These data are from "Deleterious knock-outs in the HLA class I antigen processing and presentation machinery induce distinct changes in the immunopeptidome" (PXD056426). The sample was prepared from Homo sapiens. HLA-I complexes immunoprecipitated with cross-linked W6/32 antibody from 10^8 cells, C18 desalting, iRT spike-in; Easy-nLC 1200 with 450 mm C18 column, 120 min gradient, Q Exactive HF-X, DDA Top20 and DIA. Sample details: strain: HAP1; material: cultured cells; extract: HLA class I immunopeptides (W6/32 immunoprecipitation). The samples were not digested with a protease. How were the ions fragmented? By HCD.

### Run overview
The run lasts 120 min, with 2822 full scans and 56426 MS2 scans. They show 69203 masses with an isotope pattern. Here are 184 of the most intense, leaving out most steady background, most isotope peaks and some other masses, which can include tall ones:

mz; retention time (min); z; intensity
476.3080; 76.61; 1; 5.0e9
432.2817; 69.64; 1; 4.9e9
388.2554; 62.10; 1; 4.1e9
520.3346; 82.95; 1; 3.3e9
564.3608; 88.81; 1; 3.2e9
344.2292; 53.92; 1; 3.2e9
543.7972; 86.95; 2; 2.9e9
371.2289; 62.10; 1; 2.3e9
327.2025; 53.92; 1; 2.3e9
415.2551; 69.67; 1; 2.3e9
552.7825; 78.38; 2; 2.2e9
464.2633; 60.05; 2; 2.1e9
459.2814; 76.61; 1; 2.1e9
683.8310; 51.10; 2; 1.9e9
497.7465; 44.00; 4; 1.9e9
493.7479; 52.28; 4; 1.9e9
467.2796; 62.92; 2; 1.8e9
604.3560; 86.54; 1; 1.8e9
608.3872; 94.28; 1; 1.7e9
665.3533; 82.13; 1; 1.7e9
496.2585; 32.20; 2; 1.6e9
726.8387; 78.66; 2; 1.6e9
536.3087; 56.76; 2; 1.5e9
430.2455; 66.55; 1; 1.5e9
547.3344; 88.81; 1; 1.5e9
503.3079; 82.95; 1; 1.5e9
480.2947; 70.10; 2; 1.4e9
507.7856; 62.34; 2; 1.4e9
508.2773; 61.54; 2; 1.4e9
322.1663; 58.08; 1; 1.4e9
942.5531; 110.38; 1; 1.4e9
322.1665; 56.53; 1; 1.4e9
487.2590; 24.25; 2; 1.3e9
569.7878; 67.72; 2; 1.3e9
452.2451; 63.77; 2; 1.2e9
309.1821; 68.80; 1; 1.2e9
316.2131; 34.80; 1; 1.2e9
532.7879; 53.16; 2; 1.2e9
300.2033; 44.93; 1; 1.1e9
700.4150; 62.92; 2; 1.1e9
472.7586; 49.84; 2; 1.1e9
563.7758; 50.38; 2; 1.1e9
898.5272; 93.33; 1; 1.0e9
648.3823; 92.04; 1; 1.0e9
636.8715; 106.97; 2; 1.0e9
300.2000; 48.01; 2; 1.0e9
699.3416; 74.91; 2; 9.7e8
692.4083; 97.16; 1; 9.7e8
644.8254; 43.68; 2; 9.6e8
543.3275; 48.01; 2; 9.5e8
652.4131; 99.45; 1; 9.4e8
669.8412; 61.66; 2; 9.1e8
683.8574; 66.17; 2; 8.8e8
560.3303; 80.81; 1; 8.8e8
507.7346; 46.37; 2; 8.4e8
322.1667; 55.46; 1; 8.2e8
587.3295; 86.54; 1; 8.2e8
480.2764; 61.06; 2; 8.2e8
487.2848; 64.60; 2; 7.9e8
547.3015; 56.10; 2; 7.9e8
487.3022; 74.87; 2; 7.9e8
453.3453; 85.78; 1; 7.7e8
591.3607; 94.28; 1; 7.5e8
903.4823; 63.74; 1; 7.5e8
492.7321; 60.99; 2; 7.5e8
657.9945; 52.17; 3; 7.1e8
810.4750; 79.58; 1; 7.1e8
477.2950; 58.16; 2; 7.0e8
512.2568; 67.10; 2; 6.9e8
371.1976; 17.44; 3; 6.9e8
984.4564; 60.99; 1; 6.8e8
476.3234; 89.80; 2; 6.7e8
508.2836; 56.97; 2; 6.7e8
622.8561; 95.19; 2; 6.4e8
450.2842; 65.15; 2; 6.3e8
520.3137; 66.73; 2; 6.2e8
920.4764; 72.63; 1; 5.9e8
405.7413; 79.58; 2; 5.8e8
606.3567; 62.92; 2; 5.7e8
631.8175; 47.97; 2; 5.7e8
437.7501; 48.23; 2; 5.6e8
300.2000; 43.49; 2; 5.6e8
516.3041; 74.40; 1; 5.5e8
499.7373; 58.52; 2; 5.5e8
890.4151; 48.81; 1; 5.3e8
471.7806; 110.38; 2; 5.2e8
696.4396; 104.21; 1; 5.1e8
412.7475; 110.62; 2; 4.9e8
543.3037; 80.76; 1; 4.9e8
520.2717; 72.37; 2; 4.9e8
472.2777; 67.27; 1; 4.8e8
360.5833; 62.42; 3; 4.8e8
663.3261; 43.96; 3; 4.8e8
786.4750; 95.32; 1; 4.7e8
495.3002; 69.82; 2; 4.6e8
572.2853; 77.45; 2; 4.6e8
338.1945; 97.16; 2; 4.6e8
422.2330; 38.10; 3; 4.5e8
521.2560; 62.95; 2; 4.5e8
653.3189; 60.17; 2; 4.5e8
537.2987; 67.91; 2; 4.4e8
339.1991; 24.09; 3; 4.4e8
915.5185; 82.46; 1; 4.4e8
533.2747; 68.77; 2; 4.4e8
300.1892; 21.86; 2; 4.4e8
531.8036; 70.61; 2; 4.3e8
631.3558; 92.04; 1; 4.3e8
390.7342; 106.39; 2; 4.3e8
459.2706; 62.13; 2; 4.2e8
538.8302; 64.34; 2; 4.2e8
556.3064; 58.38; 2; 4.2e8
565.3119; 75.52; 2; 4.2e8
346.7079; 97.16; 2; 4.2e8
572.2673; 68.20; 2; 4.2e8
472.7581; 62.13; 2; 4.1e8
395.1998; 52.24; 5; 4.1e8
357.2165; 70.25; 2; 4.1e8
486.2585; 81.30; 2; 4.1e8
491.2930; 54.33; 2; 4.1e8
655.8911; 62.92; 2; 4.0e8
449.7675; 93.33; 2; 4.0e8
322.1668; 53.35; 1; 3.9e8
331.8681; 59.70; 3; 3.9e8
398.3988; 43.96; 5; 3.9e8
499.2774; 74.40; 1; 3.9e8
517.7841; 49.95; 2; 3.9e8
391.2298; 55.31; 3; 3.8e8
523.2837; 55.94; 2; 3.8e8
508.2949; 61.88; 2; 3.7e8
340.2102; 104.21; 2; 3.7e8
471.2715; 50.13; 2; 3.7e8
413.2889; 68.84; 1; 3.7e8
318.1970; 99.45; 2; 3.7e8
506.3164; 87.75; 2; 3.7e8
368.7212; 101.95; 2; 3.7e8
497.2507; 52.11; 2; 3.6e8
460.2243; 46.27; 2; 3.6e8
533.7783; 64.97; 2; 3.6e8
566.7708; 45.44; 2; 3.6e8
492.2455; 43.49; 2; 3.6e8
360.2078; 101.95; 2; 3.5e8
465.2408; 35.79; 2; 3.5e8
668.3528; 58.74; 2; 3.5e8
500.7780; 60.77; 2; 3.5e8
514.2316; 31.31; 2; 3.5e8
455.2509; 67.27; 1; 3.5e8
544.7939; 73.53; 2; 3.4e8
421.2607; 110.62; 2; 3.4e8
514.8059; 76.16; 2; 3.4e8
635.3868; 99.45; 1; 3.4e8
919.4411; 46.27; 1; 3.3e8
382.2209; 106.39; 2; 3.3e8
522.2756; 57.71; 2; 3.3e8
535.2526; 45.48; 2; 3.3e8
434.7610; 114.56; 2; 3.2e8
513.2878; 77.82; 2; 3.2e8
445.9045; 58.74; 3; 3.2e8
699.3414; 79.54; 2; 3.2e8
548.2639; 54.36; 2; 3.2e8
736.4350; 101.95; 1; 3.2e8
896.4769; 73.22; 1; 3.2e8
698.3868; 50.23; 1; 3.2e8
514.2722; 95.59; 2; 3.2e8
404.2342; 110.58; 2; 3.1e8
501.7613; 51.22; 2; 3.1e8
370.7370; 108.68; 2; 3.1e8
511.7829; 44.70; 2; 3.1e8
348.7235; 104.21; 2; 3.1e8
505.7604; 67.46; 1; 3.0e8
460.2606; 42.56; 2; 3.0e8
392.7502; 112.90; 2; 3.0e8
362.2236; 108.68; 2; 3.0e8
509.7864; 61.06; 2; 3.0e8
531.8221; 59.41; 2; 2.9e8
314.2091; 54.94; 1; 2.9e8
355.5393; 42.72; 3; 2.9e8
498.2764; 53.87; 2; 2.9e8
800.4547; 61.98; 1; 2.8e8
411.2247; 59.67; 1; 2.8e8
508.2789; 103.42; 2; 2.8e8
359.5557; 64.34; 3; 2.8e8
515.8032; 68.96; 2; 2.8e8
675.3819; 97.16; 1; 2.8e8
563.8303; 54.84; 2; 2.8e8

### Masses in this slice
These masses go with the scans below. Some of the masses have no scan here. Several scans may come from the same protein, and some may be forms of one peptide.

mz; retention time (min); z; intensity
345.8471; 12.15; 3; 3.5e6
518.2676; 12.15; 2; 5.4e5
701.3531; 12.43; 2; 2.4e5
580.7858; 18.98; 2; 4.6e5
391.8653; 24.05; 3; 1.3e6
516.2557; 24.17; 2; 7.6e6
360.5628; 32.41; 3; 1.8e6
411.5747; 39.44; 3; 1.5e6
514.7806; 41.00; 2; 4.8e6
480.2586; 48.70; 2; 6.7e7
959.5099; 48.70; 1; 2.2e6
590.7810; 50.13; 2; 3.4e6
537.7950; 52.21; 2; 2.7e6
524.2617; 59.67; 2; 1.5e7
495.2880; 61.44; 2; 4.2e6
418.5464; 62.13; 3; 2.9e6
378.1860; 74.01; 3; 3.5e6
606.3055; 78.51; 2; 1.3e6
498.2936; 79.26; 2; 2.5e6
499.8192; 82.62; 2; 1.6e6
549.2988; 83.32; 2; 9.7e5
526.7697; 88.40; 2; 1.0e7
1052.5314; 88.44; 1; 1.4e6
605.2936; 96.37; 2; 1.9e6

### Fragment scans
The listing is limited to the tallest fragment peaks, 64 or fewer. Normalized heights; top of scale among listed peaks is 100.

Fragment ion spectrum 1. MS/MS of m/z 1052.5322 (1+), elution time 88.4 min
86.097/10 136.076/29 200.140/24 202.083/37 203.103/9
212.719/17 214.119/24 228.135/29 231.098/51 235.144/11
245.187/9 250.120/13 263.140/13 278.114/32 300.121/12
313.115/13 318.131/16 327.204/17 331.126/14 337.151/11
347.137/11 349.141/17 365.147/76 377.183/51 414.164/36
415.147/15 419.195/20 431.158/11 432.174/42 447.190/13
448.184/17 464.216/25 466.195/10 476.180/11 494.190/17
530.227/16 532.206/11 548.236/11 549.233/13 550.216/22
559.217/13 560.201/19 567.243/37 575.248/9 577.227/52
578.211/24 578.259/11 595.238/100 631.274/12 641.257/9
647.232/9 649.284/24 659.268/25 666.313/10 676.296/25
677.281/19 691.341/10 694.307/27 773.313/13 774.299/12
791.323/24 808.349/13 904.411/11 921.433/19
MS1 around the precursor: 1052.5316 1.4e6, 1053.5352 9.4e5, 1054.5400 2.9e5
Peptide matches:
1) TESNYVNIL (99%)
From: Protein ECT2 (ECT2, Q9H8V3)
What each peak is: 86.097 -> Imm-L/I, 136.076 -> Imm-Y, 203.103 -> a2, 231.098 -> b2, 245.187 -> y2, 313.115 -> int. ESN-H2O, 318.131 -> b3, 327.204 -> int. VNI, 331.126 -> int. ESN, 347.137 -> int. SNY-H2O, 365.147 -> int. SNY, 377.183 -> int. NYV, 414.164 -> b4-H2O, 415.147 -> b4-NH3, 432.174 -> b4, 464.216 -> int. SNYV, 494.190 -> int. ESNY, 567.243 -> a5, 577.227 -> b5-H2O, 578.211 -> b5-NH3, 595.238 -> b5, 666.313 -> a6, 676.296 -> b6-H2O, 677.281 -> b6-NH3, 694.307 -> b6, 791.323 -> b7-NH3, 808.349 -> b7, 904.411 -> b8-NH3, 921.433 -> b8

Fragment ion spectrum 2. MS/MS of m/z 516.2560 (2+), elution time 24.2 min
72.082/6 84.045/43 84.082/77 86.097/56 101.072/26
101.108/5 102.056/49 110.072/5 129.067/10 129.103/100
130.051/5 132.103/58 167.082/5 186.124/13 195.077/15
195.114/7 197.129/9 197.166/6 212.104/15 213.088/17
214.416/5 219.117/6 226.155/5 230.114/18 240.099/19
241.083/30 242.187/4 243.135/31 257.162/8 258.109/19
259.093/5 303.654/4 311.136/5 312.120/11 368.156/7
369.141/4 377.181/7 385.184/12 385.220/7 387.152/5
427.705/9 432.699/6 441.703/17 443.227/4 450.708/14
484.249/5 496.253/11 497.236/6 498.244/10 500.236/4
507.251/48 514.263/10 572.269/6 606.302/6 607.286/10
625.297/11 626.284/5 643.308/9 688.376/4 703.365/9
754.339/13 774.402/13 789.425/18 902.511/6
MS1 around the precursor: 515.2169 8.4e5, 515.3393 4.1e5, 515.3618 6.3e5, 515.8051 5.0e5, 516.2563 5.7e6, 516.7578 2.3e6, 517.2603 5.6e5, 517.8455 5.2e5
Peptide matches:
1) QEAGKQEEL (95%)
From: Protein ECT2 (ECT2, Q9H8V3)
What each peak is: 84.045 -> Imm-E-H2O, 84.082 -> Imm-K-NH3, 86.097 -> Imm-L/I, 101.072 -> a1, 101.108 -> Imm-K, 102.056 -> Imm-E, 129.067 -> int. AG, 132.103 -> y1, 186.124 -> int. GK, 230.114 -> a2, 240.099 -> b2-H2O, 241.083 -> b2-NH3, 243.135 -> y2-H2O, 257.162 -> int. KQ, 258.109 -> b2, 259.093 -> int. EE, 311.136 -> b3-H2O, 312.120 -> b3-NH3, 368.156 -> b4-H2O, 369.141 -> b4-NH3, 377.181 -> b7-H2O++, 385.220 -> int. AGKQ, 387.152 -> int. QEE, 441.703 -> b8-H2O++, 443.227 -> int. GKQE, 450.708 -> b8++, 496.253 -> b5-H2O, 497.236 -> b5-NH3, 500.236 -> y4-H2O, 507.251 -> precursor-H2O++, 514.263 -> b5, 625.297 -> b6-NH3, 703.365 -> y6, 754.339 -> b7-NH3, 774.402 -> y7

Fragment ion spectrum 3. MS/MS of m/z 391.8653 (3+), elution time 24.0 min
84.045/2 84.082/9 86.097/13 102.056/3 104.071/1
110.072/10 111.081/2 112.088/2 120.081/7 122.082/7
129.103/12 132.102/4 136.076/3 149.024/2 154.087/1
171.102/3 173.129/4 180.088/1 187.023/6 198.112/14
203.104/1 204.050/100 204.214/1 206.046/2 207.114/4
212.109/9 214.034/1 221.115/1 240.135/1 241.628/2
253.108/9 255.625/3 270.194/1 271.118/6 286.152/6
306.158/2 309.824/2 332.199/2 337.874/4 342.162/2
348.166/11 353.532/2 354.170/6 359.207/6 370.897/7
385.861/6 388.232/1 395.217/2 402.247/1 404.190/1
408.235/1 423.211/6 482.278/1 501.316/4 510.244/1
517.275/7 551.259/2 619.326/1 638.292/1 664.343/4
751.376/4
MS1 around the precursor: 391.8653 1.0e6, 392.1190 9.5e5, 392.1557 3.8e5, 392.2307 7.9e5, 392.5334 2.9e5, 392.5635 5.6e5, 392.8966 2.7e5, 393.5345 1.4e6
Peptide matches:
1) REHSFNRDL (99%)
From: Arfaptin-1 (ARFIP1, P53367)
What each peak is: 84.045 -> Imm-E-H2O, 86.097 -> Imm-L/I, 102.056 -> Imm-E, 110.072 -> Imm-H, 112.088 -> Imm-R-NH3, 120.081 -> Imm-F, 132.102 -> y1, 203.104 -> b3-H2O++, 212.109 -> b3++, 255.625 -> b4++, 286.152 -> b2, 385.861 -> precursor-H2O+++, 395.217 -> a3, 423.211 -> b3, 510.244 -> b4, 517.275 -> y4, 664.343 -> y5, 751.376 -> y6

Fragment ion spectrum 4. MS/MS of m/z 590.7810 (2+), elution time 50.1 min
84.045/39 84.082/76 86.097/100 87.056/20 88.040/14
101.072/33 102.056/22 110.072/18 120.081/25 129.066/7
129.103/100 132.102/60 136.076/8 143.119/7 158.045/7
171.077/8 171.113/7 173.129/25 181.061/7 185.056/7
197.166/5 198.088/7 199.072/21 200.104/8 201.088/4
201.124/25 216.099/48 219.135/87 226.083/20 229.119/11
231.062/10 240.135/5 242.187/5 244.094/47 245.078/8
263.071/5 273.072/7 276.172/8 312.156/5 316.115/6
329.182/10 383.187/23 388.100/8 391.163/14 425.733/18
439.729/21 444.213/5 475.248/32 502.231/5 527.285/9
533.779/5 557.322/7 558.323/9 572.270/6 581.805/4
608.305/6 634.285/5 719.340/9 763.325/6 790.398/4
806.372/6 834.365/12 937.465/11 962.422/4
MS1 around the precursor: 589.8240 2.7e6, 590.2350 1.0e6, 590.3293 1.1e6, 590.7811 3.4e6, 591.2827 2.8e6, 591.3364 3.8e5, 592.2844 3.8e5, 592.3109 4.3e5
Peptide matches:
1) NEFKDEAQSL (99%)
From: PDZ domain-containing protein 8 (PDZD8, Q8NEN9)
What each peak is: 84.045 -> Imm-E-H2O, 84.082 -> Imm-K-NH3, 86.097 -> Imm-L/I, 87.056 -> a1, 88.040 -> Imm-D, 101.072 -> Imm-Q, 102.056 -> Imm-E, 120.081 -> Imm-F, 132.102 -> y1, 200.104 -> int. AQ, 201.088 -> int. EA, 201.124 -> y2-H2O, 216.099 -> a2, 219.135 -> y2, 226.083 -> b2-H2O, 244.094 -> b2, 245.078 -> int. DE, 276.172 -> int. FK, 316.115 -> int. DEA, 329.182 -> y3-H2O, 391.163 -> b3, 444.213 -> int. KDEA, 502.231 -> b4-NH3, 634.285 -> b5, 763.325 -> b6, 790.398 -> y7, 806.372 -> a7, 834.365 -> b7, 937.465 -> y8, 962.422 -> b8

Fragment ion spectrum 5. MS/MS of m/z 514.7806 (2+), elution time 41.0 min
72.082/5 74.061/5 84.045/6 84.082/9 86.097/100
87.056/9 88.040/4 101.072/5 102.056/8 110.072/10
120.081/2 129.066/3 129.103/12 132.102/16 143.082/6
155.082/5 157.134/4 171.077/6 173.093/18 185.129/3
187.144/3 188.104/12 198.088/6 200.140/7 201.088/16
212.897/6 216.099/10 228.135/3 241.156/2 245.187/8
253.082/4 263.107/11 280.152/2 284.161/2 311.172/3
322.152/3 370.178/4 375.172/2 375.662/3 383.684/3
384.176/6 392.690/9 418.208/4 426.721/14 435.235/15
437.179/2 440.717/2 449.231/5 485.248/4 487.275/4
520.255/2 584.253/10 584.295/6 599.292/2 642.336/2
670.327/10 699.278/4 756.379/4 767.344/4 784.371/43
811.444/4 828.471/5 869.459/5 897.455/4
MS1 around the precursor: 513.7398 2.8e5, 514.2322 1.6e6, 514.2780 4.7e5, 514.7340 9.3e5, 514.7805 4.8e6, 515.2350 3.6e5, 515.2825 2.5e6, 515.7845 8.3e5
Peptide matches:
1) AEQRGQNLL (99%)
From: Nucleoprotein TPR (TPR, P12270)
What each peak is: 84.045 -> Imm-E-H2O, 86.097 -> Imm-L/I, 87.056 -> Imm-N, 101.072 -> Imm-Q, 102.056 -> Imm-E, 132.102 -> y1, 173.093 -> a2, 200.140 -> int. NL-CO, 201.088 -> b2, 228.135 -> int. NL, 245.187 -> y2, 383.684 -> b7-H2O++, 384.176 -> b7-NH3++, 392.690 -> b7++, 440.717 -> b8-NH3++, 449.231 -> b8++, 485.248 -> b4, 642.336 -> a6, 670.327 -> b6, 756.379 -> a7, 767.344 -> b7-NH3, 784.371 -> b7, 811.444 -> y7-NH3, 828.471 -> y7, 869.459 -> a8, 897.455 -> b8

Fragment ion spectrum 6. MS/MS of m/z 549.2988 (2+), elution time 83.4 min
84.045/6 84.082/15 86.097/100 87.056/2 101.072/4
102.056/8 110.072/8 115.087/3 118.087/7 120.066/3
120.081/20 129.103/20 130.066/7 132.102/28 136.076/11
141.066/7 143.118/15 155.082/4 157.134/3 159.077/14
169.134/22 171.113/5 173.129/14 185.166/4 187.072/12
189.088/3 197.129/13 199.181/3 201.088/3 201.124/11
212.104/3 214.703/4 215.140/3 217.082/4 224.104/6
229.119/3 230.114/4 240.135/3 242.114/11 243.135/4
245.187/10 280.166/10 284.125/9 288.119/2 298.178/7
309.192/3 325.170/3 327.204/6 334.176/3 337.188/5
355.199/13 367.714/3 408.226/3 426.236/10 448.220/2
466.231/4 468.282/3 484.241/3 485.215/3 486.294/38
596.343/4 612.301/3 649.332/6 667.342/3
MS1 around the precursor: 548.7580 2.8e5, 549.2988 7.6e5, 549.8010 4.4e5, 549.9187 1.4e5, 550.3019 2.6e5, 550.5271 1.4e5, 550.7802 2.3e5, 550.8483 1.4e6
Peptide matches:
1) GEPVTQPGSLL (99%)
From: Bcl-2-modifying factor (BMF, Q96LC9)
What each peak is: 84.045 -> Imm-E-H2O, 86.097 -> Imm-L/I, 101.072 -> Imm-Q, 102.056 -> Imm-E, 132.102 -> y1, 159.077 -> a2, 187.072 -> b2, 224.104 -> int. PGS-H2O, 242.114 -> int. PGS, 245.187 -> y2, 280.166 -> int. PVT-H2O, 284.125 -> b3, 298.178 -> int. PVT, 355.199 -> int. PGSL, 426.236 -> int. PVTQ, 466.231 -> b5-H2O, 468.282 -> y5-H2O, 484.241 -> b5, 486.294 -> y5, 596.343 -> y6-H2O, 612.301 -> b6

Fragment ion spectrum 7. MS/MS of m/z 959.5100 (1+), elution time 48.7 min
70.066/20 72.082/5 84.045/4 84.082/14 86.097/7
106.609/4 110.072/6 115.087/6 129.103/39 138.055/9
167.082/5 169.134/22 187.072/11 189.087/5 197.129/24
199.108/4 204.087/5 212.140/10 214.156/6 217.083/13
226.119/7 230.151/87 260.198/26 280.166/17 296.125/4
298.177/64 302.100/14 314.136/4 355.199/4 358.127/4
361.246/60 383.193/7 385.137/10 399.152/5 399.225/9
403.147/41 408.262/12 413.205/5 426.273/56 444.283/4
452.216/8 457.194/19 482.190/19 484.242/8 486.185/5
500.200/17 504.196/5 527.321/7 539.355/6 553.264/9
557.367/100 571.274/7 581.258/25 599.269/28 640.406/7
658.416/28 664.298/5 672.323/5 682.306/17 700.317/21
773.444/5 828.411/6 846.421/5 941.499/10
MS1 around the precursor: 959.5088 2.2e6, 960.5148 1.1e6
Peptide matches:
1) GEDTPVTKL (99%)
From: DENN domain-containing protein 5A (DENND5A, Q6IQ26)
What each peak is: 70.066 -> Imm-P, 72.082 -> Imm-V, 84.045 -> Imm-E-H2O, 84.082 -> Imm-K-NH3, 86.097 -> Imm-L/I, 169.134 -> int. PV-CO, 187.072 -> b2, 189.087 -> int. DT-CO, 197.129 -> int. PV, 199.108 -> int. TP, 212.140 -> int. TK-H2O, 217.083 -> int. DT, 230.151 -> int. TK, 260.198 -> y2, 280.166 -> int. TPV-H2O, 296.125 -> int. DTP-H2O, 298.177 -> int. TPV, 302.100 -> b3, 314.136 -> int. DTP, 361.246 -> y3, 385.137 -> b4-H2O, 399.225 -> int. TPVT, 403.147 -> b4, 413.205 -> int. DTPV, 426.273 -> int. PVTK, 482.190 -> b5-H2O, 500.200 -> b5, 539.355 -> y5-H2O, 557.367 -> y5, 571.274 -> a6, 581.258 -> b6-H2O, 599.269 -> b6, 640.406 -> y6-H2O, 658.416 -> y6, 672.323 -> a7, 682.306 -> b7-H2O, 700.317 -> b7, 773.444 -> y7, 828.411 -> b8, 941.499 -> precursor-H2O

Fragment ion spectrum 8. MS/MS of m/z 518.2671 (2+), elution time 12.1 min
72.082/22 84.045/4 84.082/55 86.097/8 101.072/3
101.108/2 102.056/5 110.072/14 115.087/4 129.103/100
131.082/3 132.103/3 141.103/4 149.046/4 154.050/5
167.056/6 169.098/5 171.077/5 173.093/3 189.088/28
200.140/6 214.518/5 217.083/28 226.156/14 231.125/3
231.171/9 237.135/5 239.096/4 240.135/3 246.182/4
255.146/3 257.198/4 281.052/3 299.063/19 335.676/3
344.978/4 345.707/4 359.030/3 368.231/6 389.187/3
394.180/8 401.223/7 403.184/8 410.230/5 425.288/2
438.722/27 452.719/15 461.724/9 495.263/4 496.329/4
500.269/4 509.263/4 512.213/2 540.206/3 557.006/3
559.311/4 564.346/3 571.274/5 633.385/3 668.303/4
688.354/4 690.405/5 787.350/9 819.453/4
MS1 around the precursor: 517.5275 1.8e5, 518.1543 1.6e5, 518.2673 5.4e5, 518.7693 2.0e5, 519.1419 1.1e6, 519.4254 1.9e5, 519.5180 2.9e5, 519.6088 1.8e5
Peptide matches:
1) SEEGHKHVL (99%)
From: Protein NYNRIN (NYNRIN, Q9P2P1)
What each peak is: 72.082 -> Imm-V, 84.045 -> Imm-E-H2O, 84.082 -> Imm-K-NH3, 86.097 -> Imm-L/I, 101.108 -> Imm-K, 102.056 -> Imm-E, 110.072 -> Imm-H, 132.103 -> y1, 189.088 -> a2, 217.083 -> b2, 231.171 -> y2, 345.707 -> y6++, 368.231 -> y3, 394.180 -> b7-H2O++, 401.223 -> y7-H2O++, 403.184 -> b7++, 410.230 -> y7++, 452.719 -> b8++, 496.329 -> y4, 509.263 -> precursor-H2O++, 512.213 -> a5, 540.206 -> b5, 633.385 -> y5, 668.303 -> b6, 690.405 -> y6, 787.350 -> b7-H2O, 819.453 -> y7

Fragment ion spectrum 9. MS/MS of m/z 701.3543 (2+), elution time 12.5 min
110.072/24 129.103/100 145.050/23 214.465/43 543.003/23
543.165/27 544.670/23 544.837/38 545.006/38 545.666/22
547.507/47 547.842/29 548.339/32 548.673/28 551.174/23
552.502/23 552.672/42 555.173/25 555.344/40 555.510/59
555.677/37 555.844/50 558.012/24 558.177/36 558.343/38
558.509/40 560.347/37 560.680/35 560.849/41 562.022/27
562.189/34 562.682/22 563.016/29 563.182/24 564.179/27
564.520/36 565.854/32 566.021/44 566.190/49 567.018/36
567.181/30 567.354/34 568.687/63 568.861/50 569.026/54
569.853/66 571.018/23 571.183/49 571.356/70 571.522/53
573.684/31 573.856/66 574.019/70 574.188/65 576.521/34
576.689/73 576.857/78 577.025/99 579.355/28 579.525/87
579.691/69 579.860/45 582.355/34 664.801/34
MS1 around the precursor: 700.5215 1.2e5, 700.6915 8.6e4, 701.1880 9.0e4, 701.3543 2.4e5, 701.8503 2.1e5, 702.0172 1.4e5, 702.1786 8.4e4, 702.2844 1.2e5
Peptide matches: none found

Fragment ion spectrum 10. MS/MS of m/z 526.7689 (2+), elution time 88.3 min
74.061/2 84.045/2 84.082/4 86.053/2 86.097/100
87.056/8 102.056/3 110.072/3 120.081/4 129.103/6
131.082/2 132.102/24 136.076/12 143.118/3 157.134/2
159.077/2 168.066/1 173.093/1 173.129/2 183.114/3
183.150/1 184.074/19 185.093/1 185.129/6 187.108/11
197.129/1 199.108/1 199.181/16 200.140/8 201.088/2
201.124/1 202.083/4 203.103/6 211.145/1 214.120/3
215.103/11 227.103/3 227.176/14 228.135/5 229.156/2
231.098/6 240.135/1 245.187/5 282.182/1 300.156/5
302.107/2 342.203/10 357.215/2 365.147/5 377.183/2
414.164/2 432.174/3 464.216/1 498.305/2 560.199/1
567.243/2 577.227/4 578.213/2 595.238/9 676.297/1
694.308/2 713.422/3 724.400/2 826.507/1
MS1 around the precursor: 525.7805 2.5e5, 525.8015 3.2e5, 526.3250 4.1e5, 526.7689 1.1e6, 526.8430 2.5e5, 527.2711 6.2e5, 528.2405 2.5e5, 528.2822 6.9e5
Same neutral mass as scan 1, in a different charge state and at about the same time. Recurring here: scan 1's b2, b4, b5, b6 and y2.
Peptide matches:
1) TESNYVNIL (99%)
From: Protein ECT2 (ECT2, Q9H8V3)
What each peak is: 74.061 -> a1, 84.045 -> Imm-E-H2O, 86.097 -> Imm-L/I, 87.056 -> Imm-N, 102.056 -> Imm-E, 132.102 -> y1, 136.076 -> Imm-Y, 184.074 -> int. SN-H2O, 200.140 -> int. NI-CO, 202.083 -> int. SN, 203.103 -> a2, 214.120 -> int. VN, 227.176 -> y2-H2O, 228.135 -> int. NI, 231.098 -> b2, 245.187 -> y2, 342.203 -> y3-NH3, 365.147 -> int. SNY, 377.183 -> int. NYV, 414.164 -> b4-H2O, 432.174 -> b4, 464.216 -> int. SNYV, 567.243 -> a5, 577.227 -> b5-H2O, 578.213 -> b5-NH3, 595.238 -> b5, 676.297 -> b6-H2O, 694.308 -> b6

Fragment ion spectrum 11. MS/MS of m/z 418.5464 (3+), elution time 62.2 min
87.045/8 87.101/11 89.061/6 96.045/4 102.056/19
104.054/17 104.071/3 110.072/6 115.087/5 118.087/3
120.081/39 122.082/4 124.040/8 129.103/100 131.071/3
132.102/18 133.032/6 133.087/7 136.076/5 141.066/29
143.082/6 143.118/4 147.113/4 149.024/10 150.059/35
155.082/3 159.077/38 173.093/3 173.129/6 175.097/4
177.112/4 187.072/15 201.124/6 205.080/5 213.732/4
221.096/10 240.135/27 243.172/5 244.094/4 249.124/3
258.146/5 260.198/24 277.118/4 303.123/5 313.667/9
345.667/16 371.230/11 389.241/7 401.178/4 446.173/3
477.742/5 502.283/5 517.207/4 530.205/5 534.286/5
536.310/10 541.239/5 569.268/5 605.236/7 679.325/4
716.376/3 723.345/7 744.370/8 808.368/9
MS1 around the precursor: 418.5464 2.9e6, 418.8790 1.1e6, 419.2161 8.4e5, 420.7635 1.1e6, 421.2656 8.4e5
Peptide matches:
1) GEM(ox)RDLFEKL (99%)
From: MAX gene-associated protein (MGA, Q8IWI9)
What each peak is: 102.056 -> Imm-E, 104.054 -> Imm-M, 120.081 -> Imm-F, 132.102 -> y1, 159.077 -> a2, 187.072 -> b2, 243.172 -> y2-NH3, 260.198 -> y2, 303.123 -> b5++, 371.230 -> y3-H2O, 389.241 -> y3, 502.283 -> y8-CH4SO++, 534.286 -> y8++, 536.310 -> y4, 541.239 -> b5-CH4SO, 605.236 -> b5

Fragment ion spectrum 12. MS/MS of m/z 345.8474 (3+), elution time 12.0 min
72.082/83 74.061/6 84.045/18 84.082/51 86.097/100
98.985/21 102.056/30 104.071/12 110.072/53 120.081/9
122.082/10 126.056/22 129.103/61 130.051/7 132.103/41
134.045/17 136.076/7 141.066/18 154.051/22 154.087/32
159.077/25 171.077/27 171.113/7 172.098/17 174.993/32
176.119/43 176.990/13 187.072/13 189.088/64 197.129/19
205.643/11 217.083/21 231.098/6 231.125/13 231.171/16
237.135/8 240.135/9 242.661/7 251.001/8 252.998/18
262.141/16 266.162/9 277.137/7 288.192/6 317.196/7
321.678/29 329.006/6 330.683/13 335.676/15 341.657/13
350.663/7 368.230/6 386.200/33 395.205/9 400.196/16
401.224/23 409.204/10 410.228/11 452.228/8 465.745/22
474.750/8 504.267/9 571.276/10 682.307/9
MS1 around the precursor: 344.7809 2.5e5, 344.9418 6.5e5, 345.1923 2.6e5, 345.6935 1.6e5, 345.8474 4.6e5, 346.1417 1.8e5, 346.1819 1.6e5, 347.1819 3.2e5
Same neutral mass as scan 8, at another charge and at about the same time. The peaks in common include scan 8's b2, y1, y2, y3 and y7++.
Peptide matches:
1) SEEGHKHVL (99%)
From: Protein NYNRIN (NYNRIN, Q9P2P1)
What each peak is: 72.082 -> Imm-V, 84.045 -> Imm-E-H2O, 84.082 -> Imm-K-NH3, 86.097 -> Imm-L/I, 102.056 -> Imm-E, 110.072 -> Imm-H, 132.103 -> y1, 189.088 -> a2, 217.083 -> b2, 231.171 -> y2, 317.196 -> y5++, 368.230 -> y3, 401.224 -> y7-H2O++, 410.228 -> y7++, 452.228 -> int. EGHK, 465.745 -> y8-H2O++, 474.750 -> y8++

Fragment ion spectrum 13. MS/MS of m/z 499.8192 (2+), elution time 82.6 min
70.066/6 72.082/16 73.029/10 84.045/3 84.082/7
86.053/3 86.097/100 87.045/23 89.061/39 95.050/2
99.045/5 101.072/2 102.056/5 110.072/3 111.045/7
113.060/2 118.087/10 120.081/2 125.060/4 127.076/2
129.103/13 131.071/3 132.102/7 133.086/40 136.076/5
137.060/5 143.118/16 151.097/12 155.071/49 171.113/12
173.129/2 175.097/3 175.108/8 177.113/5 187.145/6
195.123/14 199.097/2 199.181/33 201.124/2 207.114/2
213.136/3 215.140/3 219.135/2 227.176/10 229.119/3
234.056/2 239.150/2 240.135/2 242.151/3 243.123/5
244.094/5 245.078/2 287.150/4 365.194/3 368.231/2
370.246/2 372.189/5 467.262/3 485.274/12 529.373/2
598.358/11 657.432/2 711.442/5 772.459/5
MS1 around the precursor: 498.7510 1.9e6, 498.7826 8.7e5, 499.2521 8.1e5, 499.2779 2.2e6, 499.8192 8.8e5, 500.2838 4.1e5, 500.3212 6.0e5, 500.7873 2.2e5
Peptide matches:
1) LLENKIGVL (60%)
2) GLSNIIGIIV (15%)
The fragments do not clearly separate these candidates.
From: Tryptophan 2,3-dioxygenase (TDO2, P48775), if the peptide is right
What each peak is for the first candidate: 72.082 -> Imm-V, 84.045 -> Imm-E-H2O, 84.082 -> Imm-K-NH3, 86.097 -> Imm-L/I, 102.056 -> Imm-E, 132.102 -> y1, 199.181 -> a2, 227.176 -> b2, 372.189 -> int. ENK, 485.274 -> int. LENK, 529.373 -> y5, 598.358 -> b5, 711.442 -> b6, 772.459 -> y7

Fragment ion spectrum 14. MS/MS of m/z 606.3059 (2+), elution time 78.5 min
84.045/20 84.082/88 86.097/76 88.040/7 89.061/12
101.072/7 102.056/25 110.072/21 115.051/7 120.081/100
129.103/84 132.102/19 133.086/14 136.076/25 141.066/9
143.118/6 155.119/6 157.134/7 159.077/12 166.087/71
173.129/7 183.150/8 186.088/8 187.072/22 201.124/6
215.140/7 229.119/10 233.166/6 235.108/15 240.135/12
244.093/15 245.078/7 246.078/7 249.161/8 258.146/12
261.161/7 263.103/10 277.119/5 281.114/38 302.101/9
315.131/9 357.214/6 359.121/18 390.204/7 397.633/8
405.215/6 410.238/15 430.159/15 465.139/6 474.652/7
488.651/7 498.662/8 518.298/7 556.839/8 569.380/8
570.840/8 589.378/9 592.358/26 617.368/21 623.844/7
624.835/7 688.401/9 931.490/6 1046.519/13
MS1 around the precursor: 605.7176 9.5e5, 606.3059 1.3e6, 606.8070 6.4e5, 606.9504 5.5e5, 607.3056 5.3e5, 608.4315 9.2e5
Peptide matches:
1) KEFLVAGGEDF (99%)
From: Serine-threonine kinase receptor-associated protein (STRAP, Q9Y3F4)
What each peak is: 84.045 -> Imm-E-H2O, 84.082 -> Imm-K-NH3, 86.097 -> Imm-L/I, 88.040 -> Imm-D, 102.056 -> Imm-E, 120.081 -> Imm-F, 166.087 -> y1, 186.088 -> int. AGG, 240.135 -> b2-H2O, 244.093 -> int. GGE, 258.146 -> b2, 263.103 -> y2-H2O, 281.114 -> y2, 302.101 -> int. GED, 315.131 -> int. AGGE, 359.121 -> int. GGED, 390.204 -> int. EFL, 405.215 -> b3, 518.298 -> b4, 617.368 -> b5, 688.401 -> b6, 931.490 -> b9, 1046.519 -> b10

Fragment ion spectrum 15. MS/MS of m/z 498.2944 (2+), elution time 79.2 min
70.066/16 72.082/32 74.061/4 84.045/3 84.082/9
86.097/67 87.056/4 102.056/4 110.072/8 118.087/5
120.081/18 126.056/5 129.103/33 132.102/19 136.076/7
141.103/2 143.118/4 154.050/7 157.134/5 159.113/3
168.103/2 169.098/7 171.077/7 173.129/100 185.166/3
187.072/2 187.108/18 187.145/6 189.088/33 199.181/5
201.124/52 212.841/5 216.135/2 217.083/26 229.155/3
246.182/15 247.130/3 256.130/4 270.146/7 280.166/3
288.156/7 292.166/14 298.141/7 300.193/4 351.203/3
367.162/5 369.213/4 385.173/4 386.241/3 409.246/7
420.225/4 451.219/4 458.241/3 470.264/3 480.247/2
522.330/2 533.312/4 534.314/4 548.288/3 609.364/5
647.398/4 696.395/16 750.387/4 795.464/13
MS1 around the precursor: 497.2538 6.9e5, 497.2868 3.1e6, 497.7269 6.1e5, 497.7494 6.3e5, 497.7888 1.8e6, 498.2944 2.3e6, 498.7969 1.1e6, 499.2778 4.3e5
Peptide matches:
1) SLVSSLYKV (99%)
From: Hyccin (HYCC1, Q9BYI3)
What each peak is: 72.082 -> Imm-V, 84.082 -> Imm-K-NH3, 86.097 -> Imm-L/I, 118.087 -> y1, 136.076 -> Imm-Y, 159.113 -> int. VS-CO, 169.098 -> int. VS-H2O, 173.129 -> a2, 187.108 -> int. VS, 201.124 -> b2, 229.155 -> y2-NH3, 246.182 -> y2, 270.146 -> int. SSL-H2O, 288.156 -> int. SSL, 292.166 -> int. YK, 300.193 -> b3, 369.213 -> b4-H2O, 409.246 -> y3, 451.219 -> int. SSLY, 522.330 -> y4, 609.364 -> y5, 696.395 -> y6, 795.464 -> y7

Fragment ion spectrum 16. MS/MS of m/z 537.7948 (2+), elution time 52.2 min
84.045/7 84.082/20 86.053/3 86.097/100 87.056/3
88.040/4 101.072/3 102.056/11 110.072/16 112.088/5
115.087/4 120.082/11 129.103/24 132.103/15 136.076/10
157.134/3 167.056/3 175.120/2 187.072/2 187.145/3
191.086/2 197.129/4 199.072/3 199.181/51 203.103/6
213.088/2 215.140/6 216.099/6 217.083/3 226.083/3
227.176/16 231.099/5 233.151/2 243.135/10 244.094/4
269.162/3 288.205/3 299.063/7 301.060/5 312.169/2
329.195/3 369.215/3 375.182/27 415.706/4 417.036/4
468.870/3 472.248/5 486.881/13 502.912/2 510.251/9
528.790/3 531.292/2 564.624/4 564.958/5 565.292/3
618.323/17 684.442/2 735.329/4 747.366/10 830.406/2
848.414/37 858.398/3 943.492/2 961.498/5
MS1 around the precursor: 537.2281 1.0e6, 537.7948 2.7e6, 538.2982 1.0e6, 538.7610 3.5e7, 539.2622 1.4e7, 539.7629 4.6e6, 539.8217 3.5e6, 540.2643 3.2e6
Peptide matches:
1) LLTESNERL (99%)
From: Liprin-alpha-2 (PPFIA2, O75334)
What each peak is: 84.045 -> Imm-E-H2O, 86.097 -> Imm-L/I, 87.056 -> Imm-N, 102.056 -> Imm-E, 112.088 -> Imm-R-NH3, 132.103 -> y1, 187.145 -> int. LT-CO, 197.129 -> int. LT-H2O, 199.072 -> int. ES-H2O, 199.181 -> a2, 203.103 -> int. TE-CO, 213.088 -> int. TE-H2O, 215.140 -> int. LT, 216.099 -> int. NE-CO, 217.083 -> int. ES, 226.083 -> int. NE-H2O, 227.176 -> b2, 231.099 -> int. TE, 244.094 -> int. NE, 288.205 -> y2, 415.706 -> y7-H2O++, 472.248 -> b8++, 528.790 -> precursor-H2O++, 531.292 -> y4, 618.323 -> y5, 747.366 -> y6, 830.406 -> y7-H2O, 848.414 -> y7, 943.492 -> b8, 961.498 -> y8

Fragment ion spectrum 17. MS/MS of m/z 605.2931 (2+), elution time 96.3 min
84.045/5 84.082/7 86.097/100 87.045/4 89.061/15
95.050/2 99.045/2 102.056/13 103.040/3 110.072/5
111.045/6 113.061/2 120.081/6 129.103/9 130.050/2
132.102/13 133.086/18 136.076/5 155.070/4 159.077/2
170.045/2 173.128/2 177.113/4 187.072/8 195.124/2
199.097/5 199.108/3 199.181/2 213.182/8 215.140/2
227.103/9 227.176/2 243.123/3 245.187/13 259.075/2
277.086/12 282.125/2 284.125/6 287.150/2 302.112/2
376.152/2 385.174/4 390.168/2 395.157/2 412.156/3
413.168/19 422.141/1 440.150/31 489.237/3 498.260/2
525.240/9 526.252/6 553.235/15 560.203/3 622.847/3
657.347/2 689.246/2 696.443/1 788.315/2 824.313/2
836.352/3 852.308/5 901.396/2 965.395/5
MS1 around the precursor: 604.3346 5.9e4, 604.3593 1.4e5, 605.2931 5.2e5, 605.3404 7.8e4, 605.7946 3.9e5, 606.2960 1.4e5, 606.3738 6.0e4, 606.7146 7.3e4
Peptide matches:
1) M(ox)EYIPEGEIL (99%)
From: Serine-threonine kinase receptor-associated protein (STRAP, Q9Y3F4)
What each peak is: 84.045 -> Imm-E-H2O, 86.097 -> Imm-L/I, 102.056 -> Imm-E, 132.102 -> y1, 136.076 -> Imm-Y, 159.077 -> int. EG-CO, 187.072 -> int. EG, 199.108 -> int. PE-CO, 227.103 -> int. PE, 227.176 -> y2-H2O, 245.187 -> y2, 259.075 -> b2-H2O, 277.086 -> b2, 284.125 -> int. PEG, 376.152 -> b3-CH4SO, 412.156 -> a3, 413.168 -> int. PEGE, 422.141 -> b3-H2O, 440.150 -> b3, 489.237 -> b4-CH4SO, 525.240 -> a4, 526.252 -> int. PEGEI, 553.235 -> b4, 657.347 -> y6, 836.352 -> b7, 901.396 -> b8-CH4SO, 965.395 -> b8

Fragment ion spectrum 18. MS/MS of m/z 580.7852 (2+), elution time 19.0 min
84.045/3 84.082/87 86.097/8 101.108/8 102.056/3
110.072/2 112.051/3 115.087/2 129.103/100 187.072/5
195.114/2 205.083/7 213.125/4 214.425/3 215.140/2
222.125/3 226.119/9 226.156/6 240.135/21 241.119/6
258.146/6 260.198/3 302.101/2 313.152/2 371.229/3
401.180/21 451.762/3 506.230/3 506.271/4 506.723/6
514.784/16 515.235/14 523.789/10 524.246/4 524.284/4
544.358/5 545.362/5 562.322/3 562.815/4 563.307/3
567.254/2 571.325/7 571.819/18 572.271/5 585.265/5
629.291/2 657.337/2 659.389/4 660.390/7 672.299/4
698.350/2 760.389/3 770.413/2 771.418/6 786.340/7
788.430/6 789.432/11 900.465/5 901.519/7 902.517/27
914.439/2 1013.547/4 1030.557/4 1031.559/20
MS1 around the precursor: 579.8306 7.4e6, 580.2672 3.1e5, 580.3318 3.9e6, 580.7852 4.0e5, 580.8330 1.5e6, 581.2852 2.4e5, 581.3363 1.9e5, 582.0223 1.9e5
Peptide matches:
1) REDPSSNKDL (90%)
From: DENN domain-containing protein 5A (DENND5A, Q6IQ26)
What each peak is: 84.045 -> Imm-E-H2O, 84.082 -> Imm-K-NH3, 86.097 -> Imm-L/I, 101.108 -> Imm-K, 102.056 -> Imm-E, 401.180 -> b3, 506.230 -> b9-H2O++, 506.723 -> b9-NH3++, 515.235 -> b9++, 567.254 -> b5-H2O, 572.271 -> precursor-NH3++, 585.265 -> b5, 672.299 -> b6, 760.389 -> y7, 786.340 -> b7, 914.439 -> b8
Apparently also in the isolation window: KEIEDRQKL (2+, m/z 579.83): 258.146 -> b2, 260.198 -> y2, 371.229 -> b3, 544.358 -> y4, 659.389 -> y5, 788.430 -> y6, 901.519 -> y7, 1030.557 -> y8

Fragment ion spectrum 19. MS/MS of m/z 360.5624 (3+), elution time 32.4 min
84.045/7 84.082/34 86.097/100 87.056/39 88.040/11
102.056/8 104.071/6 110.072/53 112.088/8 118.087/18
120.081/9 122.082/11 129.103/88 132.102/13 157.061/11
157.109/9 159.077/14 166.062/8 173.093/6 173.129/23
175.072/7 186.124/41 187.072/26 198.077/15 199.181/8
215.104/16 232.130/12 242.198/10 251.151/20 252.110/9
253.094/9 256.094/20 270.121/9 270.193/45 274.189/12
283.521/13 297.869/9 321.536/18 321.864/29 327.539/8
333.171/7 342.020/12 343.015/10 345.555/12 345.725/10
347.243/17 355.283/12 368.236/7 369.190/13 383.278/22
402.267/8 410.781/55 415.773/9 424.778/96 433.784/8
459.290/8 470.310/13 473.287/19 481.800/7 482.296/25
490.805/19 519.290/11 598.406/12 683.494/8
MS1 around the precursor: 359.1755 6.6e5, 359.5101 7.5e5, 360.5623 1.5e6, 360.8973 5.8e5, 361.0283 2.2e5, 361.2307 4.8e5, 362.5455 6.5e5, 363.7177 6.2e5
Peptide matches:
1) RLLSKIHNV (99%)
From: DNA mismatch repair protein Msh6 (MSH6, P52701)
What each peak is: 84.082 -> Imm-K-NH3, 86.097 -> Imm-L/I, 87.056 -> Imm-N, 110.072 -> Imm-H, 112.088 -> Imm-R-NH3, 118.087 -> y1, 215.104 -> y2-NH3, 232.130 -> y2, 242.198 -> a2, 270.193 -> b2, 347.243 -> b6-H2O++, 355.283 -> a3, 369.190 -> y3, 383.278 -> b3, 415.773 -> b7-H2O++, 424.778 -> b7++, 470.310 -> b4, 473.287 -> b8-NH3++, 481.800 -> b8++, 598.406 -> b5

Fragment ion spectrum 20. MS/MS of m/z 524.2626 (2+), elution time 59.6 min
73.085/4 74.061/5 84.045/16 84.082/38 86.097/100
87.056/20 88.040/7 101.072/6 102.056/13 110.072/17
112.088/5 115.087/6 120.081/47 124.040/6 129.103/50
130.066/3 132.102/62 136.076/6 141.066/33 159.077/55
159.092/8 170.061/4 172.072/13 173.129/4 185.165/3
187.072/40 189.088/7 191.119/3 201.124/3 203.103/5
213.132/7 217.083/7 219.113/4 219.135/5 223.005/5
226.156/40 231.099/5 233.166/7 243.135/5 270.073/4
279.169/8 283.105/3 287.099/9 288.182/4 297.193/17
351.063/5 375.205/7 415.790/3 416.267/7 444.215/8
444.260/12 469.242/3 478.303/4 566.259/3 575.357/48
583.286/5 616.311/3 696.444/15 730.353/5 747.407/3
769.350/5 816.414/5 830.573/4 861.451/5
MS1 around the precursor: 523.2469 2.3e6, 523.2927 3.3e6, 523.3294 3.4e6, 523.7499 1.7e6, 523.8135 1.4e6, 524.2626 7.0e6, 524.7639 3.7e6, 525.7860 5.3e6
Peptide matches:
1) GENGDPKAFL (99%)
From: RWD domain-containing protein 4 (RWDD4, Q6NW29)
What each peak is: 84.045 -> Imm-E-H2O, 84.082 -> Imm-K-NH3, 86.097 -> Imm-L/I, 87.056 -> Imm-N, 88.040 -> Imm-D, 102.056 -> Imm-E, 120.081 -> Imm-F, 132.102 -> y1, 159.077 -> a2, 172.072 -> int. NG, 187.072 -> b2, 191.119 -> int. AF-CO, 219.113 -> int. AF, 226.156 -> int. PK, 279.169 -> y2, 283.105 -> b3-H2O, 287.099 -> int. NGD, 288.182 -> y5++, 297.193 -> int. PKA, 444.260 -> int. PKAF, 478.303 -> y4, 575.357 -> y5, 747.407 -> y7, 769.350 -> b8, 861.451 -> y8

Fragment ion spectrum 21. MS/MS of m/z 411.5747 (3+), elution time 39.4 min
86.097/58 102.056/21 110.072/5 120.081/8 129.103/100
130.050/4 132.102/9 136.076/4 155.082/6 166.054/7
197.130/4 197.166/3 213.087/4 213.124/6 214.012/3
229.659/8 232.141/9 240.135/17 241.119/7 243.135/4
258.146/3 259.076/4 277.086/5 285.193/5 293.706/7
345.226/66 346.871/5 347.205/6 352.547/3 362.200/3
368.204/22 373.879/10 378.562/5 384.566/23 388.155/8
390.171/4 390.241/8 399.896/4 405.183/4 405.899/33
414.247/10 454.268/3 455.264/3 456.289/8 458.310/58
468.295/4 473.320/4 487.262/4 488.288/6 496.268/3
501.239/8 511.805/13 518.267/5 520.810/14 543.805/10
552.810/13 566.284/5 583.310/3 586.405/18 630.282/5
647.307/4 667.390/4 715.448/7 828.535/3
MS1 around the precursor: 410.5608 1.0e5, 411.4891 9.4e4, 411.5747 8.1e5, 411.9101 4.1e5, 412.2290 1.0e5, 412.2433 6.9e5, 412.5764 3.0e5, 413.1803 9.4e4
Peptide matches:
1) KEM(ox)LEKIGRL (99%)
From: Nucleoprotein TPR (TPR, P12270)
What each peak is: 86.097 -> Imm-L/I, 102.056 -> Imm-E, 132.102 -> y1, 229.659 -> y4++, 240.135 -> b2-H2O, 241.119 -> b2-NH3, 243.135 -> int. LE, 258.146 -> b2, 259.076 -> int. EM(ox)-H2O, 277.086 -> int. EM(ox), 285.193 -> y5-NH3++, 293.706 -> y5++, 345.226 -> y3, 388.155 -> b3-NH3, 390.171 -> int. EM(ox)L, 390.241 -> precursor-CH4SO+++, 405.183 -> b3, 405.899 -> precursor-NH3+++, 454.268 -> b4-CH4SO, 456.289 -> y8-CH4SO++, 458.310 -> y4, 488.288 -> y8++, 501.239 -> b4-NH3, 518.267 -> b4, 520.810 -> y9-CH4SO++, 543.805 -> y9-H2O++, 552.810 -> y9++, 583.310 -> b5-CH4SO, 586.405 -> y5, 630.282 -> b5-NH3, 647.307 -> b5, 715.448 -> y6, 828.535 -> y7

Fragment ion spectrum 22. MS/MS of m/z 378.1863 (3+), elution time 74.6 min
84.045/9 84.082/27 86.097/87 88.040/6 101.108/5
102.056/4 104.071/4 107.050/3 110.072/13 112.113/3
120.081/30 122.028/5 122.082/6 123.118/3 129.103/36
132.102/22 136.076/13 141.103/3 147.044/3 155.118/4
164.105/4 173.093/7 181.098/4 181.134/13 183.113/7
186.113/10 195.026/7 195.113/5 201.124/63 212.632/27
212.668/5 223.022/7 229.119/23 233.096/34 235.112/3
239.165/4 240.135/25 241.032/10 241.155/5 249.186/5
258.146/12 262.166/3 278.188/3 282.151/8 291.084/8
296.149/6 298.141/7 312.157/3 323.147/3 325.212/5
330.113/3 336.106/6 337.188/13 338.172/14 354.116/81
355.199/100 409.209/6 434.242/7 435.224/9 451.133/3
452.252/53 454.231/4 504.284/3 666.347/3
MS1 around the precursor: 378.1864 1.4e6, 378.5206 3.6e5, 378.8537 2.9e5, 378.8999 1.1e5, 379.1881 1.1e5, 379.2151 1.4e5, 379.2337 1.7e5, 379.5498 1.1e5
Peptide matches: unknown

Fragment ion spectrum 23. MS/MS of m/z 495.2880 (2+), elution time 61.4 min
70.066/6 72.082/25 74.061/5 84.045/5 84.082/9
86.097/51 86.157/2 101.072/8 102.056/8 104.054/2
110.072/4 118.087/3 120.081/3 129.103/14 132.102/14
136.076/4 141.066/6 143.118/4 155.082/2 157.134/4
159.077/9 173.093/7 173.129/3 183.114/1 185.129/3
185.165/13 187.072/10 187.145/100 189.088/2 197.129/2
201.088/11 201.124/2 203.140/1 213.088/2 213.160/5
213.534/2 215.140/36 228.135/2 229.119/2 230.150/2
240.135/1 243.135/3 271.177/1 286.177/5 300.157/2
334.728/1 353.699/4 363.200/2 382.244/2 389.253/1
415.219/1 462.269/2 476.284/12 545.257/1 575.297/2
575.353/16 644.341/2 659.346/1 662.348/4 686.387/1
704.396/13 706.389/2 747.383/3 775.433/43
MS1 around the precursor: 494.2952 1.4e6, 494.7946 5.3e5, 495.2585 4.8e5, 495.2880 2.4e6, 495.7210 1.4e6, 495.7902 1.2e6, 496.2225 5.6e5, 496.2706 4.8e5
Peptide matches:
1) TLAEVSTRL (99%)
From: Serine/threonine-protein kinase SIK1 (SIK1, P57059)
What each peak is: 72.082 -> Imm-V, 74.061 -> a1, 84.045 -> Imm-E-H2O, 86.097 -> Imm-L/I, 102.056 -> Imm-E, 132.102 -> y1, 157.134 -> int. LA-CO, 173.093 -> int. AE-CO, 185.129 -> int. LA, 187.145 -> a2, 189.088 -> int. ST, 197.129 -> b2-H2O, 201.088 -> int. AE, 201.124 -> int. EV-CO, 215.140 -> b2, 229.119 -> int. EV, 271.177 -> y2-NH3, 286.177 -> b3, 300.157 -> int. AEV, 389.253 -> y3, 415.219 -> b4, 476.284 -> y4, 575.353 -> y5, 686.387 -> y6-H2O, 704.396 -> y6, 775.433 -> y7

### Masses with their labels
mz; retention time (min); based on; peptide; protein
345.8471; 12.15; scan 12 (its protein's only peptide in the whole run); SEEGHKHVL; NYNRIN (rests on one peptide)
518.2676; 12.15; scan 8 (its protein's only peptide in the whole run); SEEGHKHVL; NYNRIN (rests on one peptide)
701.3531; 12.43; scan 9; unlabelled; -
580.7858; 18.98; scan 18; REDPSSNKDL; DENND5A
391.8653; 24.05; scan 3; REHSFNRDL; ARFIP1
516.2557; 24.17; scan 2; QEAGKQEEL; ECT2
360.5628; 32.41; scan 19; RLLSKIHNV; MSH6
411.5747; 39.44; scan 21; KEM(ox)LEKIGRL; TPR
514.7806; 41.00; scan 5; AEQRGQNLL; TPR
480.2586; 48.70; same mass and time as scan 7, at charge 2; GEDTPVTKL; DENND5A
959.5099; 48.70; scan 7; GEDTPVTKL; DENND5A
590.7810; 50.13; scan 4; NEFKDEAQSL; PDZD8
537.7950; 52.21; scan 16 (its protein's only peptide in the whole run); LLTESNERL; PPFIA2 (rests on one peptide)
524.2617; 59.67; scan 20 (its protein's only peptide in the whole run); GENGDPKAFL; RWDD4 (rests on one peptide)
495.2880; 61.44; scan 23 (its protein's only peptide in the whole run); TLAEVSTRL; SIK1 (rests on one peptide)
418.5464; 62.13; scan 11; GEM(ox)RDLFEKL; MGA
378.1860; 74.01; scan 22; unlabelled; -
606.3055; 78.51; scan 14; KEFLVAGGEDF; STRAP
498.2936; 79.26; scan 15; SLVSSLYKV; HYCC1
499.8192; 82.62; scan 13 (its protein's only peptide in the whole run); LLENKIGVL (uncertain); TDO2, if the peptide is right (rests on one peptide)
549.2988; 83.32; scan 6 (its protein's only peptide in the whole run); GEPVTQPGSLL; BMF (rests on one peptide)
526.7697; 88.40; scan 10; TESNYVNIL; ECT2
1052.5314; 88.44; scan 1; TESNYVNIL; ECT2
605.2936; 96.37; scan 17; M(ox)EYIPEGEIL; STRAP

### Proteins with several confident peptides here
- Scans 1, 2 and 10: 2 peptides of Protein ECT2 (ECT2, Q9H8V3). These scans cover residues 57-65 and 463-471 of its 914 residues.
- Scans 5 and 21: 2 peptides of Nucleoprotein TPR (TPR, P12270). These scans cover residues 340-349 and 807-815 of its 2363 residues.
- Scans 7 and 18: 2 peptides of DENN domain-containing protein 5A (DENND5A, Q6IQ26). These scans cover residues 180-188 and 489-498 of its 1287 residues.
- Scans 14 and 17: 2 peptides of Serine-threonine kinase receptor-associated protein (STRAP, Q9Y3F4). These scans cover residues 189-198 and 235-245 of its 350 residues.